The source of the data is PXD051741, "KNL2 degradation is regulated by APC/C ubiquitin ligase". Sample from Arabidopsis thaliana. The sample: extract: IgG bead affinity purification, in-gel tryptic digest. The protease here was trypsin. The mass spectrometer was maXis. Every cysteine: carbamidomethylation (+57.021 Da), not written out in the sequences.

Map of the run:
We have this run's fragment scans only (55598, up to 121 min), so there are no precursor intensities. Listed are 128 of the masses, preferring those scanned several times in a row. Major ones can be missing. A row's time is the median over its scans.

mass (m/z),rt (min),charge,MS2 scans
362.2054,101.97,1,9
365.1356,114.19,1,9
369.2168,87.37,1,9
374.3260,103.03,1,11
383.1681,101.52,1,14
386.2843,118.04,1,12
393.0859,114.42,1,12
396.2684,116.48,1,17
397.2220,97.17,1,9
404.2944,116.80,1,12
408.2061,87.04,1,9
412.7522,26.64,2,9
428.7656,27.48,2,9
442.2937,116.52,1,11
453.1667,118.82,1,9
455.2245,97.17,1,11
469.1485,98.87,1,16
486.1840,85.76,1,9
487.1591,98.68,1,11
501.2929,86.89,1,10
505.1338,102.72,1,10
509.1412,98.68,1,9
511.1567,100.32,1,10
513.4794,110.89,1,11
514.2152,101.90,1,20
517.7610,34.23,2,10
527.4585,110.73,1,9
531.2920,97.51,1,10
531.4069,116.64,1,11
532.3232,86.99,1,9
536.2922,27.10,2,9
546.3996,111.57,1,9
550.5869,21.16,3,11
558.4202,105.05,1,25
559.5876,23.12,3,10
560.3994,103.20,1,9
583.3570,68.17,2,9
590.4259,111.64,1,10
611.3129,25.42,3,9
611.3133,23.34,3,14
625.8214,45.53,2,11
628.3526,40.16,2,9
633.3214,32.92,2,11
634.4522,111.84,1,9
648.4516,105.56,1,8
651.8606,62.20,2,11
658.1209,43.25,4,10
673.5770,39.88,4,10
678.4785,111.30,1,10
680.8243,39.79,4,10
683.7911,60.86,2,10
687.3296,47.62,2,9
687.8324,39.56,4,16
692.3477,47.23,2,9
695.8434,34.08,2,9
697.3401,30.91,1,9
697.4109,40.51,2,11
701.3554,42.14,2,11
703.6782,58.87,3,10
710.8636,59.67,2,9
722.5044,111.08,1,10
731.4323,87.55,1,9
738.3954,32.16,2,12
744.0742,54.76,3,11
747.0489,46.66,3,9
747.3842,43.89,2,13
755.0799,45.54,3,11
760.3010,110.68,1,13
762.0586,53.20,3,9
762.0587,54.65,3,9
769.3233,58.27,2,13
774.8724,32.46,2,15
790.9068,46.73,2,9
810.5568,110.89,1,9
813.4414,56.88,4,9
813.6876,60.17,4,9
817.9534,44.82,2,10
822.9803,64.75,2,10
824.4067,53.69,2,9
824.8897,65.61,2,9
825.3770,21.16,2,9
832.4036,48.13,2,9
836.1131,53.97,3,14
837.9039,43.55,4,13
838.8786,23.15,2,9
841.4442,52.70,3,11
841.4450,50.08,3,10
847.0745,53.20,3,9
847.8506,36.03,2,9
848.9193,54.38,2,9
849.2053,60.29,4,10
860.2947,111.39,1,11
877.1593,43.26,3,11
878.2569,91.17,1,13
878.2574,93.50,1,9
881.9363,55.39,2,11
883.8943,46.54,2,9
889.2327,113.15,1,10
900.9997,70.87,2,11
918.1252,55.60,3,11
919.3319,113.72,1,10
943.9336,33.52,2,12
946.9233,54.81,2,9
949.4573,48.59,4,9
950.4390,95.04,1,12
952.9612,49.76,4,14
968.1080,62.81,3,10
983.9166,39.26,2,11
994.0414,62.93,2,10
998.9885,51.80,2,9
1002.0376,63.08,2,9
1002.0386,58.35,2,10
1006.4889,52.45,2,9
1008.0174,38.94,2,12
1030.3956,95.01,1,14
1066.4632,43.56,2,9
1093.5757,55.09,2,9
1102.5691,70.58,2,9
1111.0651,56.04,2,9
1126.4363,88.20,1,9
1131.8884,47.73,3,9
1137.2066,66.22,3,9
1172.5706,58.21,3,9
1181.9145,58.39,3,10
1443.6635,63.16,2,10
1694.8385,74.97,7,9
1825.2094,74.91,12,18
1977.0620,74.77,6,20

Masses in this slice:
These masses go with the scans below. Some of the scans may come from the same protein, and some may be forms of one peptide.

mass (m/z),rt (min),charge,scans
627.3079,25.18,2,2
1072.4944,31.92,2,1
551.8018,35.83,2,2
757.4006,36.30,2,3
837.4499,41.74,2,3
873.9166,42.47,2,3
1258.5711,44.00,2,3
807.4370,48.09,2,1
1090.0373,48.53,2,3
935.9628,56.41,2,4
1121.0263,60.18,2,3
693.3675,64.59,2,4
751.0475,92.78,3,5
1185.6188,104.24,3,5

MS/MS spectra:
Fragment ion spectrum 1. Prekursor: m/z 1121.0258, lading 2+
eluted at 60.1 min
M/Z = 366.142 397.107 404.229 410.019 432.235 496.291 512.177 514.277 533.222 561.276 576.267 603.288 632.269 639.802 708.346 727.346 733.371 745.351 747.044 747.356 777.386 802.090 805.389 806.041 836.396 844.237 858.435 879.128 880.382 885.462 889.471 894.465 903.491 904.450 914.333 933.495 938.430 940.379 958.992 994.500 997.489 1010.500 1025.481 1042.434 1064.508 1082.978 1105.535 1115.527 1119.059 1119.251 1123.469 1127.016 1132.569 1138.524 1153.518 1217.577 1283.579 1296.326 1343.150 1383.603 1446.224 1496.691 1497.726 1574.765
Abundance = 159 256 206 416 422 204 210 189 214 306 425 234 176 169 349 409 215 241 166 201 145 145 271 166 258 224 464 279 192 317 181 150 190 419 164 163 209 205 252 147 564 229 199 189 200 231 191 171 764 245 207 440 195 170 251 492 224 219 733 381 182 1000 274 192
Possible peptides:
1) AMEAQTIITEESTQFEAWR [0.99]
Assignments:
- 432.235: y3
- 561.276: y4
- 632.269: b6
- 708.346: y5
- 727.346: b7-H2O
- 745.351: b7
- 805.389: y13++
- 836.396: y6
- 858.435: b8
- 1153.518: y9
- 1217.577: b11
- 1383.603: y11
- 1496.691: y12

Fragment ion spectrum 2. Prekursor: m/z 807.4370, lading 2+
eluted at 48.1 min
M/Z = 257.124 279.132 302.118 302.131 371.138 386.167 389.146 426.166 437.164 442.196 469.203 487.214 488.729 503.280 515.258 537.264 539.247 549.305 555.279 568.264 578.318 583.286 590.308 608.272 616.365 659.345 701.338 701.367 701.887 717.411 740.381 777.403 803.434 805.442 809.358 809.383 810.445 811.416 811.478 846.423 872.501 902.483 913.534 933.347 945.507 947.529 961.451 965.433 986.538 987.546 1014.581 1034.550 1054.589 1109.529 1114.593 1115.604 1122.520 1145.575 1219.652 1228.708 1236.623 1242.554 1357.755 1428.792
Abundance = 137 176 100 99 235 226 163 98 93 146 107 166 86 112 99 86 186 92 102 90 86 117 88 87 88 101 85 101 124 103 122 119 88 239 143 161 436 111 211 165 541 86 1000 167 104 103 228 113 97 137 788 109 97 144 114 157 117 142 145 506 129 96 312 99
Possible peptides:
1) NAAETLTPVTLELGGK [0.99]
Assignments:
- 257.124: b3
- 386.167: b4
- 469.203: b5-H2O
- 487.214: b5
- 503.280: y5
- 616.365: y6
- 701.338: b7
- 717.411: y7
- 913.534: y9
- 1014.581: y10
- 1228.708: y12
- 1357.755: y13
- 1428.792: y14

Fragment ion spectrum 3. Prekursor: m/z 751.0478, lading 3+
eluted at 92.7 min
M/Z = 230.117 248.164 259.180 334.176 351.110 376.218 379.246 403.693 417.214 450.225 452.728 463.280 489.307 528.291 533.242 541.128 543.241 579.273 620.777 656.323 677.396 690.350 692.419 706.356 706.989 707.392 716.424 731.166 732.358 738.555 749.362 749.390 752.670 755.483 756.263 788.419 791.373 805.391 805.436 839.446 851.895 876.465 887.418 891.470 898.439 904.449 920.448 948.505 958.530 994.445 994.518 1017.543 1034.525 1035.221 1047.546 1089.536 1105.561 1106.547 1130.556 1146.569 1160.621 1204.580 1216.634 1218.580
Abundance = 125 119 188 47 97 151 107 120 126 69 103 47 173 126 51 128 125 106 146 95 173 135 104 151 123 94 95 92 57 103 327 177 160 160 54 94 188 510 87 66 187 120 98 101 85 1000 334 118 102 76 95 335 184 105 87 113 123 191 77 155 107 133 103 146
Possible peptides: unknown

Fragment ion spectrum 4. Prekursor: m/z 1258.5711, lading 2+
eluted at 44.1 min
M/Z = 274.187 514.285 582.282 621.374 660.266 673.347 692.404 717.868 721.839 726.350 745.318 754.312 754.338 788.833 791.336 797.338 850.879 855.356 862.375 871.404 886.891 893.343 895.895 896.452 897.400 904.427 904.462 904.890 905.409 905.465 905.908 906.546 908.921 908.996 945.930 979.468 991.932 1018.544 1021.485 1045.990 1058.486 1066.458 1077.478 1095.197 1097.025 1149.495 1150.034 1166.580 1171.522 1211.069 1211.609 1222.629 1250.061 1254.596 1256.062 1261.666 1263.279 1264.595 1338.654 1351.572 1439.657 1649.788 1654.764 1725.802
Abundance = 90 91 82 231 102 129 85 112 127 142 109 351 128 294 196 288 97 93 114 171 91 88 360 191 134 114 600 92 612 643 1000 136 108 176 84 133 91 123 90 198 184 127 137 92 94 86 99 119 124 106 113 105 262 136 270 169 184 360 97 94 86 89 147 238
Possible peptides:
1) SSSEIESAATNASDSNESGASFLVR [0.90]
Assignments:
- 274.187: y2
- 621.374: y5
- 692.404: y6
- 791.336: b8
- 862.375: b9
- 1077.478: b11
- 1166.580: y11
- 1171.522: y23++
- 1250.061: precursor-NH3++
- 1264.595: y12-NH3
- 1439.657: y14
- 1654.764: y16
- 1725.802: y17

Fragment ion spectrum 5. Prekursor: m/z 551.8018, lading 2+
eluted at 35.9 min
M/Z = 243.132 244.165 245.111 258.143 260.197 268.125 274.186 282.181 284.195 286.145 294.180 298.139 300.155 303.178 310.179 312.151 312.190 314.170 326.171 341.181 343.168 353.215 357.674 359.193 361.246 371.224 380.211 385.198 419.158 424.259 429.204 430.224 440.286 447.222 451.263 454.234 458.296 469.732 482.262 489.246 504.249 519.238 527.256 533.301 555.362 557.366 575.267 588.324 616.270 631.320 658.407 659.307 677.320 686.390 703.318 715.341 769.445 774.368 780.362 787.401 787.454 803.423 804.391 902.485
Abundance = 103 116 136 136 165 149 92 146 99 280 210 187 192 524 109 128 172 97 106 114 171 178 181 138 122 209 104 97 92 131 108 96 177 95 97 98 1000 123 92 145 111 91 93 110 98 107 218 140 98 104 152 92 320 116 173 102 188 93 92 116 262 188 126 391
Possible peptides:
1) DSLETVPTIK [0.99]
Assignments:
- 260.197: y2
- 294.180: internal-PTI-H2O
- 298.139: b3-H2O
- 312.190: internal-PTI
- 361.246: y3
- 440.286: y4-H2O
- 458.296: y4
- 557.366: y5
- 658.407: y6
- 769.445: y7-H2O
- 787.454: y7

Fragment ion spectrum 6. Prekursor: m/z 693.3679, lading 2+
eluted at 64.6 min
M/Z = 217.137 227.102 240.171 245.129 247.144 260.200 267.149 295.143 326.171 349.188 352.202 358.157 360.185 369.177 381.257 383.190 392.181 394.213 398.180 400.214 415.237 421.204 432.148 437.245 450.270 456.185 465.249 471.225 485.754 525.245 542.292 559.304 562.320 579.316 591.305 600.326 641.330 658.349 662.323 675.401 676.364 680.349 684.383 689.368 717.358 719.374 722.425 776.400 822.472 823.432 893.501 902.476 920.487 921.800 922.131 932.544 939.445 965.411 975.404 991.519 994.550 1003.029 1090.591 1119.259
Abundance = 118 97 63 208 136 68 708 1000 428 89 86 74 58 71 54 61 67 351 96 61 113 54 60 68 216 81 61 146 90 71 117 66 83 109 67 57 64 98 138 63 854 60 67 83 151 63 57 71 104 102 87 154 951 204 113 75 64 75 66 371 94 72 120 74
Possible peptides:
1) DIYTAFISQVTK [0.90]
Assignments:
- 392.181: b3
- 562.320: y5
- 579.316: y10++
- 675.401: y6
- 822.472: y7
- 893.501: y8
- 994.550: y9

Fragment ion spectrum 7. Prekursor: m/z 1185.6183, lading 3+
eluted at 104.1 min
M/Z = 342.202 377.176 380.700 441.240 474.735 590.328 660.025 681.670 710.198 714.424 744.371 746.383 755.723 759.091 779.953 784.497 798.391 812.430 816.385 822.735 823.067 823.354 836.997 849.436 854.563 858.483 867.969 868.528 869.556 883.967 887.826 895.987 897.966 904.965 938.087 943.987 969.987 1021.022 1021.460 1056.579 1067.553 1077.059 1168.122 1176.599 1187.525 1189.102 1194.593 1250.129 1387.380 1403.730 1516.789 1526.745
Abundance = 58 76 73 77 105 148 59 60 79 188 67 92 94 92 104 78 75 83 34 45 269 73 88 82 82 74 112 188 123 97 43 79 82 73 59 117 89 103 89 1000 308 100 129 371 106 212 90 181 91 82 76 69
Possible peptides:
1) ALQQPDYPDLAALEAVLETIEAFPPIVFAGEAR [0.60]
Assignments:
- 342.202: internal-VLE
- 441.240: b4
- 798.391: b7-H2O
- 816.385: b7
- 1056.579: y10
- 1194.593: b11-H2O
- 1403.730: y13
- 1516.789: y14

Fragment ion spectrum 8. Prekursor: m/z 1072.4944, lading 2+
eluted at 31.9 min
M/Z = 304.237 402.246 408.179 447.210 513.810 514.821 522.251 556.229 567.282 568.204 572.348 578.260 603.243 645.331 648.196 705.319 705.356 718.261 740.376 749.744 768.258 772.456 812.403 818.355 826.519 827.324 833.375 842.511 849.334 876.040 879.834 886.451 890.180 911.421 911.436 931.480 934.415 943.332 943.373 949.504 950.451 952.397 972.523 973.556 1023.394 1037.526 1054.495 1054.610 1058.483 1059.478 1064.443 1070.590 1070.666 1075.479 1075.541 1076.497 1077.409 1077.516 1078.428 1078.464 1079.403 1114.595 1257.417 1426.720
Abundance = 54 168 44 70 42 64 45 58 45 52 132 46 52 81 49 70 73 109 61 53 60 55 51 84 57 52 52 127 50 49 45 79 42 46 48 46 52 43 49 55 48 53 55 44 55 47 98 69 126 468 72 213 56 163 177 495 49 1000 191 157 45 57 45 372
Possible peptides:
1) GGEGDSSQPQSGEGEAVAVNIR [0.60]
Assignments:
- 402.246: y3
- 572.348: y5
- 705.356: y14-NH3++
- 718.261: b8
- 812.403: y16-H2O++
- 943.373: b10
- 1114.595: y11
- 1426.720: y14

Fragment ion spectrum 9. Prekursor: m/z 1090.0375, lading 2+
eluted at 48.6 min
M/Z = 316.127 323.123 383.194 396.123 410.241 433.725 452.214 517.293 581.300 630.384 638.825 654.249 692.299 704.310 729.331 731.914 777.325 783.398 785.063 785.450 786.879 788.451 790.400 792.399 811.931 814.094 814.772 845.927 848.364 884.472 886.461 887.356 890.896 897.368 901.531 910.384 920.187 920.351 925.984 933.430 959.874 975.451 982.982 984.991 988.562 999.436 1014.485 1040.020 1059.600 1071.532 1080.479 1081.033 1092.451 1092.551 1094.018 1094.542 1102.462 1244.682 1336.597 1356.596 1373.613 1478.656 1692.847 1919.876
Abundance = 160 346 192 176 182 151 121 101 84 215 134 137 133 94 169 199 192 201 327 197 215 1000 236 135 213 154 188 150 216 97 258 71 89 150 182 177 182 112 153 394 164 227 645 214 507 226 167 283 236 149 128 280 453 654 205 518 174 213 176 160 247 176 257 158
Possible peptides:
1) ELSASSDSASNAASISALEQLK [0.99]
Assignments:
- 383.194: b4-H2O
- 517.293: y4
- 630.384: y5
- 777.325: b8
- 788.451: y7
- 848.364: b9
- 901.531: y8
- 988.562: y9
- 1059.600: y10
- 1081.033: precursor-H2O++
- 1102.462: b12-H2O
- 1244.682: y12
- 1373.613: b15-H2O
- 1478.656: b16
- 1919.876: b20

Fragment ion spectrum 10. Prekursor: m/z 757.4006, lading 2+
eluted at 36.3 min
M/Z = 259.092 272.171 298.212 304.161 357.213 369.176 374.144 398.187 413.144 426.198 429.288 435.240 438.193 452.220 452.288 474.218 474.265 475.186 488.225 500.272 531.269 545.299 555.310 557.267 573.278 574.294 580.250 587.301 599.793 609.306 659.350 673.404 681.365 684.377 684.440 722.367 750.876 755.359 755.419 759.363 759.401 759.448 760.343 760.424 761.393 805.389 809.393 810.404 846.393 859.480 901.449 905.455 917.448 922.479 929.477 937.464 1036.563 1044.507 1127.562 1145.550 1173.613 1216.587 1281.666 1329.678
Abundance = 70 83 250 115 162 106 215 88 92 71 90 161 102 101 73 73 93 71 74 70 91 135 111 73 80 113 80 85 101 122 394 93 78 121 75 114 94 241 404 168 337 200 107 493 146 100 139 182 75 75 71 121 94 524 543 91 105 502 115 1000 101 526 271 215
Possible peptides:
1) ALLATN[+0.9840]GNVNAAVER [0.99]
Assignments:
- 298.212: b3
- 304.161: y2
- 452.288: b5-H2O
- 474.265: y4
- 545.299: y5
- 573.278: y11++
- 599.793: y12-H2O++
- 659.350: y6
- 929.477: y9
- 1044.507: y10
- 1145.550: y11
- 1216.587: y12
- 1329.678: y13

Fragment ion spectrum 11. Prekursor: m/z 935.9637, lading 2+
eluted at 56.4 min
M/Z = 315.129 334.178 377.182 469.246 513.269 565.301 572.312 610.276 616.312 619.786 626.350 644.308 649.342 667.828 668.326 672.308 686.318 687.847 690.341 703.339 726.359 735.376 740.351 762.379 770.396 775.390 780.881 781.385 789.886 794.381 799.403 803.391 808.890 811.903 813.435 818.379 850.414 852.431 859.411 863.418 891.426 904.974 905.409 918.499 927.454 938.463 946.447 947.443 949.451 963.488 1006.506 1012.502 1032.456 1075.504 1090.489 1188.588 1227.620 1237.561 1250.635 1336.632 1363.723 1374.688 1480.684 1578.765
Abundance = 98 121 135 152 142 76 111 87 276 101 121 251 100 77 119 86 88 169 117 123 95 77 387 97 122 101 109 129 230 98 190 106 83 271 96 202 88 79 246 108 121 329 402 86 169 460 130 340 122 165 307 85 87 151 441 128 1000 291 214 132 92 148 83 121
Possible peptides:
1) YLGYFPALSPTEVEER [0.90]
Assignments:
- 334.178: b3
- 616.312: a5
- 644.308: b5
- 687.847: y12++
- 794.381: b7-H2O
- 859.411: y7
- 927.454: precursor-NH3++
- 946.447: y8
- 1227.620: y11
- 1374.688: y12

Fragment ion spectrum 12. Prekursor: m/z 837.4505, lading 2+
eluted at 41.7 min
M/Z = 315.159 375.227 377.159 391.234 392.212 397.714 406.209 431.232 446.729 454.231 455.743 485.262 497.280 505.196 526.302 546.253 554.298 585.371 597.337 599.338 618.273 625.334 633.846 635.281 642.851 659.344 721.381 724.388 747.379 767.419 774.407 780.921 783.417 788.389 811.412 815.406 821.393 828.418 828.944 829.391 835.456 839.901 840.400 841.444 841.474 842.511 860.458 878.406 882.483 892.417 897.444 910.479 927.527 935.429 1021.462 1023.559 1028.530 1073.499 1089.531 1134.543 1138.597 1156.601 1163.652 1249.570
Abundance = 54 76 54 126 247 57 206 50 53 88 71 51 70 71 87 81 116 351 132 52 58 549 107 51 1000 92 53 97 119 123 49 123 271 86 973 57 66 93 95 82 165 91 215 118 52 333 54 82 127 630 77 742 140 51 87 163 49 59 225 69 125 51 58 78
Possible peptides:
1) NPELGHVLNDPSILR [0.90]
Assignments:
- 454.231: b4
- 585.371: y5
- 747.379: b7
- 828.944: precursor-NH3++
- 860.458: b8
- 927.527: y8
- 1089.531: b10
- 1163.652: y10

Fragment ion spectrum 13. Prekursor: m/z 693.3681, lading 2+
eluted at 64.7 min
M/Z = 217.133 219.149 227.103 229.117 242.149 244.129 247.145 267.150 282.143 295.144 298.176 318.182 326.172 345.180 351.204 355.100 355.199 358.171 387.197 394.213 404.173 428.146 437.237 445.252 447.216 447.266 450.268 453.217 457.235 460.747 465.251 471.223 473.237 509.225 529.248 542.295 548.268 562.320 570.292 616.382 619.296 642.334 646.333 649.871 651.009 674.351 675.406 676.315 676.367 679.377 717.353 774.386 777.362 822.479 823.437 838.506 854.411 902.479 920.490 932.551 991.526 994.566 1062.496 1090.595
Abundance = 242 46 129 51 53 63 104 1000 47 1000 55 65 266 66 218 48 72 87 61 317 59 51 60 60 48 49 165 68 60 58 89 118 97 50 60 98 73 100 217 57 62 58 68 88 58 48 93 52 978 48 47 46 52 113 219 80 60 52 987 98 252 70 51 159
Same precursor as scan 6 and at about the same time. Shared peaks include scan 6's y5, y6, y7 and y9.
Possible peptides:
1) DIYTAFISQVTK [0.90]
Assignments:
- 229.117: b2
- 447.266: y8++
- 562.320: y5
- 675.406: y6
- 822.479: y7
- 994.566: y9

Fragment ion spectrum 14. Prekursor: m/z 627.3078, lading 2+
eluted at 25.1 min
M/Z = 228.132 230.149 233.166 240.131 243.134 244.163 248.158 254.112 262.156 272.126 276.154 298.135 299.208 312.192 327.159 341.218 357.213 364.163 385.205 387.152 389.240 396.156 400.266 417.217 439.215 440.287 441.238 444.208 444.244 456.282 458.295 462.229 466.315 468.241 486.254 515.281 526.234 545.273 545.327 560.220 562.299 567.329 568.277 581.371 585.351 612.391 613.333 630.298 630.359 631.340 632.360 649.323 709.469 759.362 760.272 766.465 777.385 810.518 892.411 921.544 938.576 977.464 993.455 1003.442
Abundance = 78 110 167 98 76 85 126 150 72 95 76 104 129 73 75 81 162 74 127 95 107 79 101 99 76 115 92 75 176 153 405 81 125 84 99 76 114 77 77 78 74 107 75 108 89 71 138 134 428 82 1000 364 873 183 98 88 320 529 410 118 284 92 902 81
Possible peptides:
1) FLTDQSSNVSR [0.99]
Assignments:
- 233.166: a2
- 262.156: y2
- 545.273: y5-NH3
- 562.299: y5
- 649.323: y6
- 759.362: y7-H2O
- 777.385: y7
- 892.411: y8
- 993.455: y9
Probably co-isolated: SDLQTPLVRPK, 2+, precursor 627.36. Ions: y2 244.163, y3 400.266, b4 444.208, y6 709.469, y7 810.518, y8 938.576

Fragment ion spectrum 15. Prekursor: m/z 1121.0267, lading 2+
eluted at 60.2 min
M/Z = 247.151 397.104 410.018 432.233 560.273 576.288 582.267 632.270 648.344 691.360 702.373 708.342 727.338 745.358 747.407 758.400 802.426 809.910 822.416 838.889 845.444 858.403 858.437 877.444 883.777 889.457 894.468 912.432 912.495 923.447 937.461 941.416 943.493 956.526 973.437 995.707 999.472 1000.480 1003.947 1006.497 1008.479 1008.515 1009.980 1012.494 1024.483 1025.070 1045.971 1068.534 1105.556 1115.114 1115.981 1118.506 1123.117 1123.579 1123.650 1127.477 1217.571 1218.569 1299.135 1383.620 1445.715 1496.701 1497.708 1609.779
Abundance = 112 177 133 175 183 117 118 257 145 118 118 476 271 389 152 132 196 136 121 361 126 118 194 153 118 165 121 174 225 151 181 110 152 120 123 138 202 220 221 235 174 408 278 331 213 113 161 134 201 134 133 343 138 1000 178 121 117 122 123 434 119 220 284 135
The same precursor as scan 1 and at about the same time. Shared peaks include that scan's b6, b7, b8, b11, y3, y5, y11 and y12.
Possible peptides:
1) AMEAQTIITEESTQFEAWR [0.90]
Assignments:
- 432.233: y3
- 632.270: b6
- 708.342: y5
- 727.338: b7-H2O
- 745.358: b7
- 858.437: b8
- 937.461: y7
- 1024.483: y8
- 1217.571: b11
- 1218.569: b11 isotope
- 1383.620: y11
- 1496.701: y12
- 1497.708: y12 isotope
- 1609.779: y13

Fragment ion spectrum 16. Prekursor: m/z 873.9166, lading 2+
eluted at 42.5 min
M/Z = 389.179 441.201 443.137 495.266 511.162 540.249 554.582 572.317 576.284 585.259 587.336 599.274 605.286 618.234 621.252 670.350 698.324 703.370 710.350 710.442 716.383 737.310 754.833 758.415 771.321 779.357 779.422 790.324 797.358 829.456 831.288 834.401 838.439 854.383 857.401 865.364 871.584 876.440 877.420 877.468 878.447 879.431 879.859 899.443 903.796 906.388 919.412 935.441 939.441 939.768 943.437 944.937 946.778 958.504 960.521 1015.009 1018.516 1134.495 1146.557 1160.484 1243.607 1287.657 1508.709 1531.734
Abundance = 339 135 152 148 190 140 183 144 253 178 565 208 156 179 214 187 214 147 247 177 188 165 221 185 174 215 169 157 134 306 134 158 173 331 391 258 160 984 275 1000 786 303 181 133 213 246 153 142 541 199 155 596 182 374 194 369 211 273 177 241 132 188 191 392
Possible peptides:
1) SQDESELELEPELTK [0.90]
Assignments:
- 443.137: b4-NH3
- 587.336: y5
- 716.383: y6
- 771.321: b7-H2O
- 829.456: y7
- 958.504: y8
- 1160.484: b10
- 1287.657: y11
- 1531.734: y13

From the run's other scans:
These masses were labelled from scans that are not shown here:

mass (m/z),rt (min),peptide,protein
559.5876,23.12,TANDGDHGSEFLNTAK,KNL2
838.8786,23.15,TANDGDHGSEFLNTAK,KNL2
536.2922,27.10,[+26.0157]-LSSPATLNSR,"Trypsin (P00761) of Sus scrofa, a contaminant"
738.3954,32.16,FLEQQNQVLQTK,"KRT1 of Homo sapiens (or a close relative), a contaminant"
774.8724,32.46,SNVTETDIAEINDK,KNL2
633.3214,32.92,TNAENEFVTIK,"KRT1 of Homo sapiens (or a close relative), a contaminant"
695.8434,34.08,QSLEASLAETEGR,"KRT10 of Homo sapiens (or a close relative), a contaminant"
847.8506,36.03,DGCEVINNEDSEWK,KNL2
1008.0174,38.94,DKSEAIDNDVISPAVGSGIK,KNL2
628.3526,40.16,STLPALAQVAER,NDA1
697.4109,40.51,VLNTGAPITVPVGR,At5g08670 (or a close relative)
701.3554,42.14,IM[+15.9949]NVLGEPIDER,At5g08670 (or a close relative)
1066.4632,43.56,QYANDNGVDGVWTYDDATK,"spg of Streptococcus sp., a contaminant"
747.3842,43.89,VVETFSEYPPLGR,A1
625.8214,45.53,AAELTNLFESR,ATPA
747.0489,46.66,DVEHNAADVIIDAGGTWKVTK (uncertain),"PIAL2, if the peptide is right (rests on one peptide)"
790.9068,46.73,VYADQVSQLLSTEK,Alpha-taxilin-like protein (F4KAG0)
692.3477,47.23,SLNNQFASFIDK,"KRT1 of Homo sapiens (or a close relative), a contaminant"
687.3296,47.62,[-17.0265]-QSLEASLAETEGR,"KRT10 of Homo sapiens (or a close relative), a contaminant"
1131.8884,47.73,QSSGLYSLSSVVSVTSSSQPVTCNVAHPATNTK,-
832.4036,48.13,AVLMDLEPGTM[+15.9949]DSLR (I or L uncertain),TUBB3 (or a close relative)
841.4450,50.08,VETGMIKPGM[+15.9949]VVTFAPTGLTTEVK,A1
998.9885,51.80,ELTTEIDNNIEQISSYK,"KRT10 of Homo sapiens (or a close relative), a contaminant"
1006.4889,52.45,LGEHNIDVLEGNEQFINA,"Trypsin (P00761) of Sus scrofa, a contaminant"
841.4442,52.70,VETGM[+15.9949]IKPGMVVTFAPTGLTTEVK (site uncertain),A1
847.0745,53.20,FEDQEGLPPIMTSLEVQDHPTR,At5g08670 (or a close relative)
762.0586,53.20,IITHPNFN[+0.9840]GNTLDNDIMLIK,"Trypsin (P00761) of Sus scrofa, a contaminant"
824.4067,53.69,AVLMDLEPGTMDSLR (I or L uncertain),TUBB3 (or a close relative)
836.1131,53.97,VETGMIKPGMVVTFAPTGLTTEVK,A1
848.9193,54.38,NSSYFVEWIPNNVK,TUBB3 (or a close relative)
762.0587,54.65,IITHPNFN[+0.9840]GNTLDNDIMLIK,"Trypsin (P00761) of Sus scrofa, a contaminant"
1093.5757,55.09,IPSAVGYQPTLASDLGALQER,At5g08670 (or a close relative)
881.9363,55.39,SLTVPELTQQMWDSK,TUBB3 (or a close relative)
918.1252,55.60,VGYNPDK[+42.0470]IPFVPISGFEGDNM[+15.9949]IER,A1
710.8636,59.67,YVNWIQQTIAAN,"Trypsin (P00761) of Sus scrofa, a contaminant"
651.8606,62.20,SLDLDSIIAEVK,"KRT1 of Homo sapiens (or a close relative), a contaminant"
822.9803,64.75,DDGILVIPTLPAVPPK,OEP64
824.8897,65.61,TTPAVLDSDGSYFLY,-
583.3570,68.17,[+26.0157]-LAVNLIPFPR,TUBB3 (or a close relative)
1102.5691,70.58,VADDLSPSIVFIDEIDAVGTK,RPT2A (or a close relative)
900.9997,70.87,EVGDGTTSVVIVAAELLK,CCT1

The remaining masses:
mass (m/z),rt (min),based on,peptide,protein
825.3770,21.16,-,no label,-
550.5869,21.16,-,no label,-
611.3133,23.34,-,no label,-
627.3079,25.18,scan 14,FLTDQSSNVSR,ALDH22A1 (A0A178VDR8)
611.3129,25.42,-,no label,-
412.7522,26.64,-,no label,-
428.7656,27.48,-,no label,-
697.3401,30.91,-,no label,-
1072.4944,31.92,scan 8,GGEGDSSQPQSGEGEAVAVNIR (uncertain),"DSK2B, if the peptide is right"
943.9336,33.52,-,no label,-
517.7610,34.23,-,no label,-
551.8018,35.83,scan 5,DSLETVPTIK,HEMA1 (or a close relative)
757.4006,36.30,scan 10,ALLATN[+0.9840]GNVNAAVER,DSK2B (or a close relative)
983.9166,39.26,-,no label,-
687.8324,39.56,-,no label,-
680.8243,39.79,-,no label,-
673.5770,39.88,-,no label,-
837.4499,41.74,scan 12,NPELGHVLNDPSILR,DSK2B (or a close relative)
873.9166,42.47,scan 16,SQDESELELEPELTK,hypothetical protein (A0A7G2FF39)
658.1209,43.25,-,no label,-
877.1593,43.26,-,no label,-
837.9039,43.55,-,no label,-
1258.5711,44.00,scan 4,SSSEIESAATNASDSNESGASFLVR,hypothetical protein (A0A7G2FF39)
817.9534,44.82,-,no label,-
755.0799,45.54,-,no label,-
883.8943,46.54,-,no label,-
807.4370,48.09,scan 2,NAAETLTPVTLELGGK,ALDH22A1 (A0A178VDR8)
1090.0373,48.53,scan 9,ELSASSDSASNAASISALEQLK,HEMA1
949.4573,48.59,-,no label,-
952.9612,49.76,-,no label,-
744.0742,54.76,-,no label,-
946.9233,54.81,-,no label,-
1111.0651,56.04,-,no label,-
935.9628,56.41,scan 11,YLGYFPALSPTEVEER,ALDH22A1 (A0A178VDR8)
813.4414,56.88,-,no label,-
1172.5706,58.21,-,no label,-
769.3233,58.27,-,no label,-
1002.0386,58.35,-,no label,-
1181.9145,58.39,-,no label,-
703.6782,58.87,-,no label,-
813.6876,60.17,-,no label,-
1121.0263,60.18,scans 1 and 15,AMEAQTIITEESTQFEAWR,HEMA1
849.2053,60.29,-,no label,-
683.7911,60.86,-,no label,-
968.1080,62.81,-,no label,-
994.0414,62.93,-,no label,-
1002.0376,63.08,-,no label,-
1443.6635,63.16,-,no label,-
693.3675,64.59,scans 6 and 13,DIYTAFISQVTK,ALDH22A1 (A0A178VDR8)
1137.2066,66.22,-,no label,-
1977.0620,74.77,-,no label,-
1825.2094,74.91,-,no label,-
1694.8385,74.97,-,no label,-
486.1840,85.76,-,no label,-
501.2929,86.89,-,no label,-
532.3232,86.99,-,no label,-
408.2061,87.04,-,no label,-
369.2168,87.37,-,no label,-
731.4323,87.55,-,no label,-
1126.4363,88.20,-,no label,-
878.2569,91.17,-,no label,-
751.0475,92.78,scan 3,no label,-
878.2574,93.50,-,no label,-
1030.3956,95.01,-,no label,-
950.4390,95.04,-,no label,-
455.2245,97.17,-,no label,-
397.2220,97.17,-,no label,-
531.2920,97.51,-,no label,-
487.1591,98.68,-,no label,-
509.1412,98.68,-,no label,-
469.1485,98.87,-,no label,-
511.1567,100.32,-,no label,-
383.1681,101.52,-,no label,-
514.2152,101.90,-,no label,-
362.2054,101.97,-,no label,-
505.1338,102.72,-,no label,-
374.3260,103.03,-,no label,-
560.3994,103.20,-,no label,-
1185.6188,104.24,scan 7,ALQQPDYPDLAALEAVLETIEAFPPIVFAGEAR (uncertain),"Phospho-2-dehydro-3-deoxyheptonate aldolase (Q9SK84), if the peptide is right"
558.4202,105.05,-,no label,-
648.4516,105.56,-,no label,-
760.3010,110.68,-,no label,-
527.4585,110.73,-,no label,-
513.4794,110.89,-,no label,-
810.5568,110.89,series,"likely an ethoxylated polymer, one of a series 44.026 Da apart in neutral mass",-
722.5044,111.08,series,"likely an ethoxylated polymer, one of a series 44.026 Da apart in neutral mass",-
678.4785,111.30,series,"likely an ethoxylated polymer, one of a series 44.026 Da apart in neutral mass",-
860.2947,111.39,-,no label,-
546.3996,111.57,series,"likely an ethoxylated polymer, one of a series 44.026 Da apart in neutral mass",-
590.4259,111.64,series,"likely an ethoxylated polymer, one of a series 44.026 Da apart in neutral mass",-
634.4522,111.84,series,"likely an ethoxylated polymer, one of a series 44.026 Da apart in neutral mass",-
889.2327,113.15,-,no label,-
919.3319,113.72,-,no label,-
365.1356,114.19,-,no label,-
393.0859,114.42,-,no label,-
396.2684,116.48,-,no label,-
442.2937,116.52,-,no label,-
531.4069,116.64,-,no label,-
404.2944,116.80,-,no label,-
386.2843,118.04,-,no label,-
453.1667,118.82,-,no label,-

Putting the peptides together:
- Scans 1, 5, 9 and 15: 3 peptides of Glutamyl-tRNA reductase 1, chloroplastic (HEMA1, P42804). These scans cover residues 62-83 and 419-447 of its 543 residues. 1 of the peptides could also come from a close relative.
- Scans 2, 6, 11, 13 and 14: 4 peptides of ALDH22A1 (AXX17_At3g06510, A0A178VDR8). These scans cover residues 76-91, 287-302, 343-354 and 581-591 of its 596 residues.
- Scans 4 and 16: 2 peptides of hypothetical protein (AT9943_LOCUS19557, A0A7G2FF39). These scans cover residues 8-22 and 176-200 of its 430 residues.
- Scans 10 and 12: 2 peptides of Ubiquitin domain-containing protein DSK2b (DSK2B, Q9SII8). These scans cover residues 207-221 and 530-544 of its 551 residues. Each could also come from a close relative. Scan 8 may belong here too.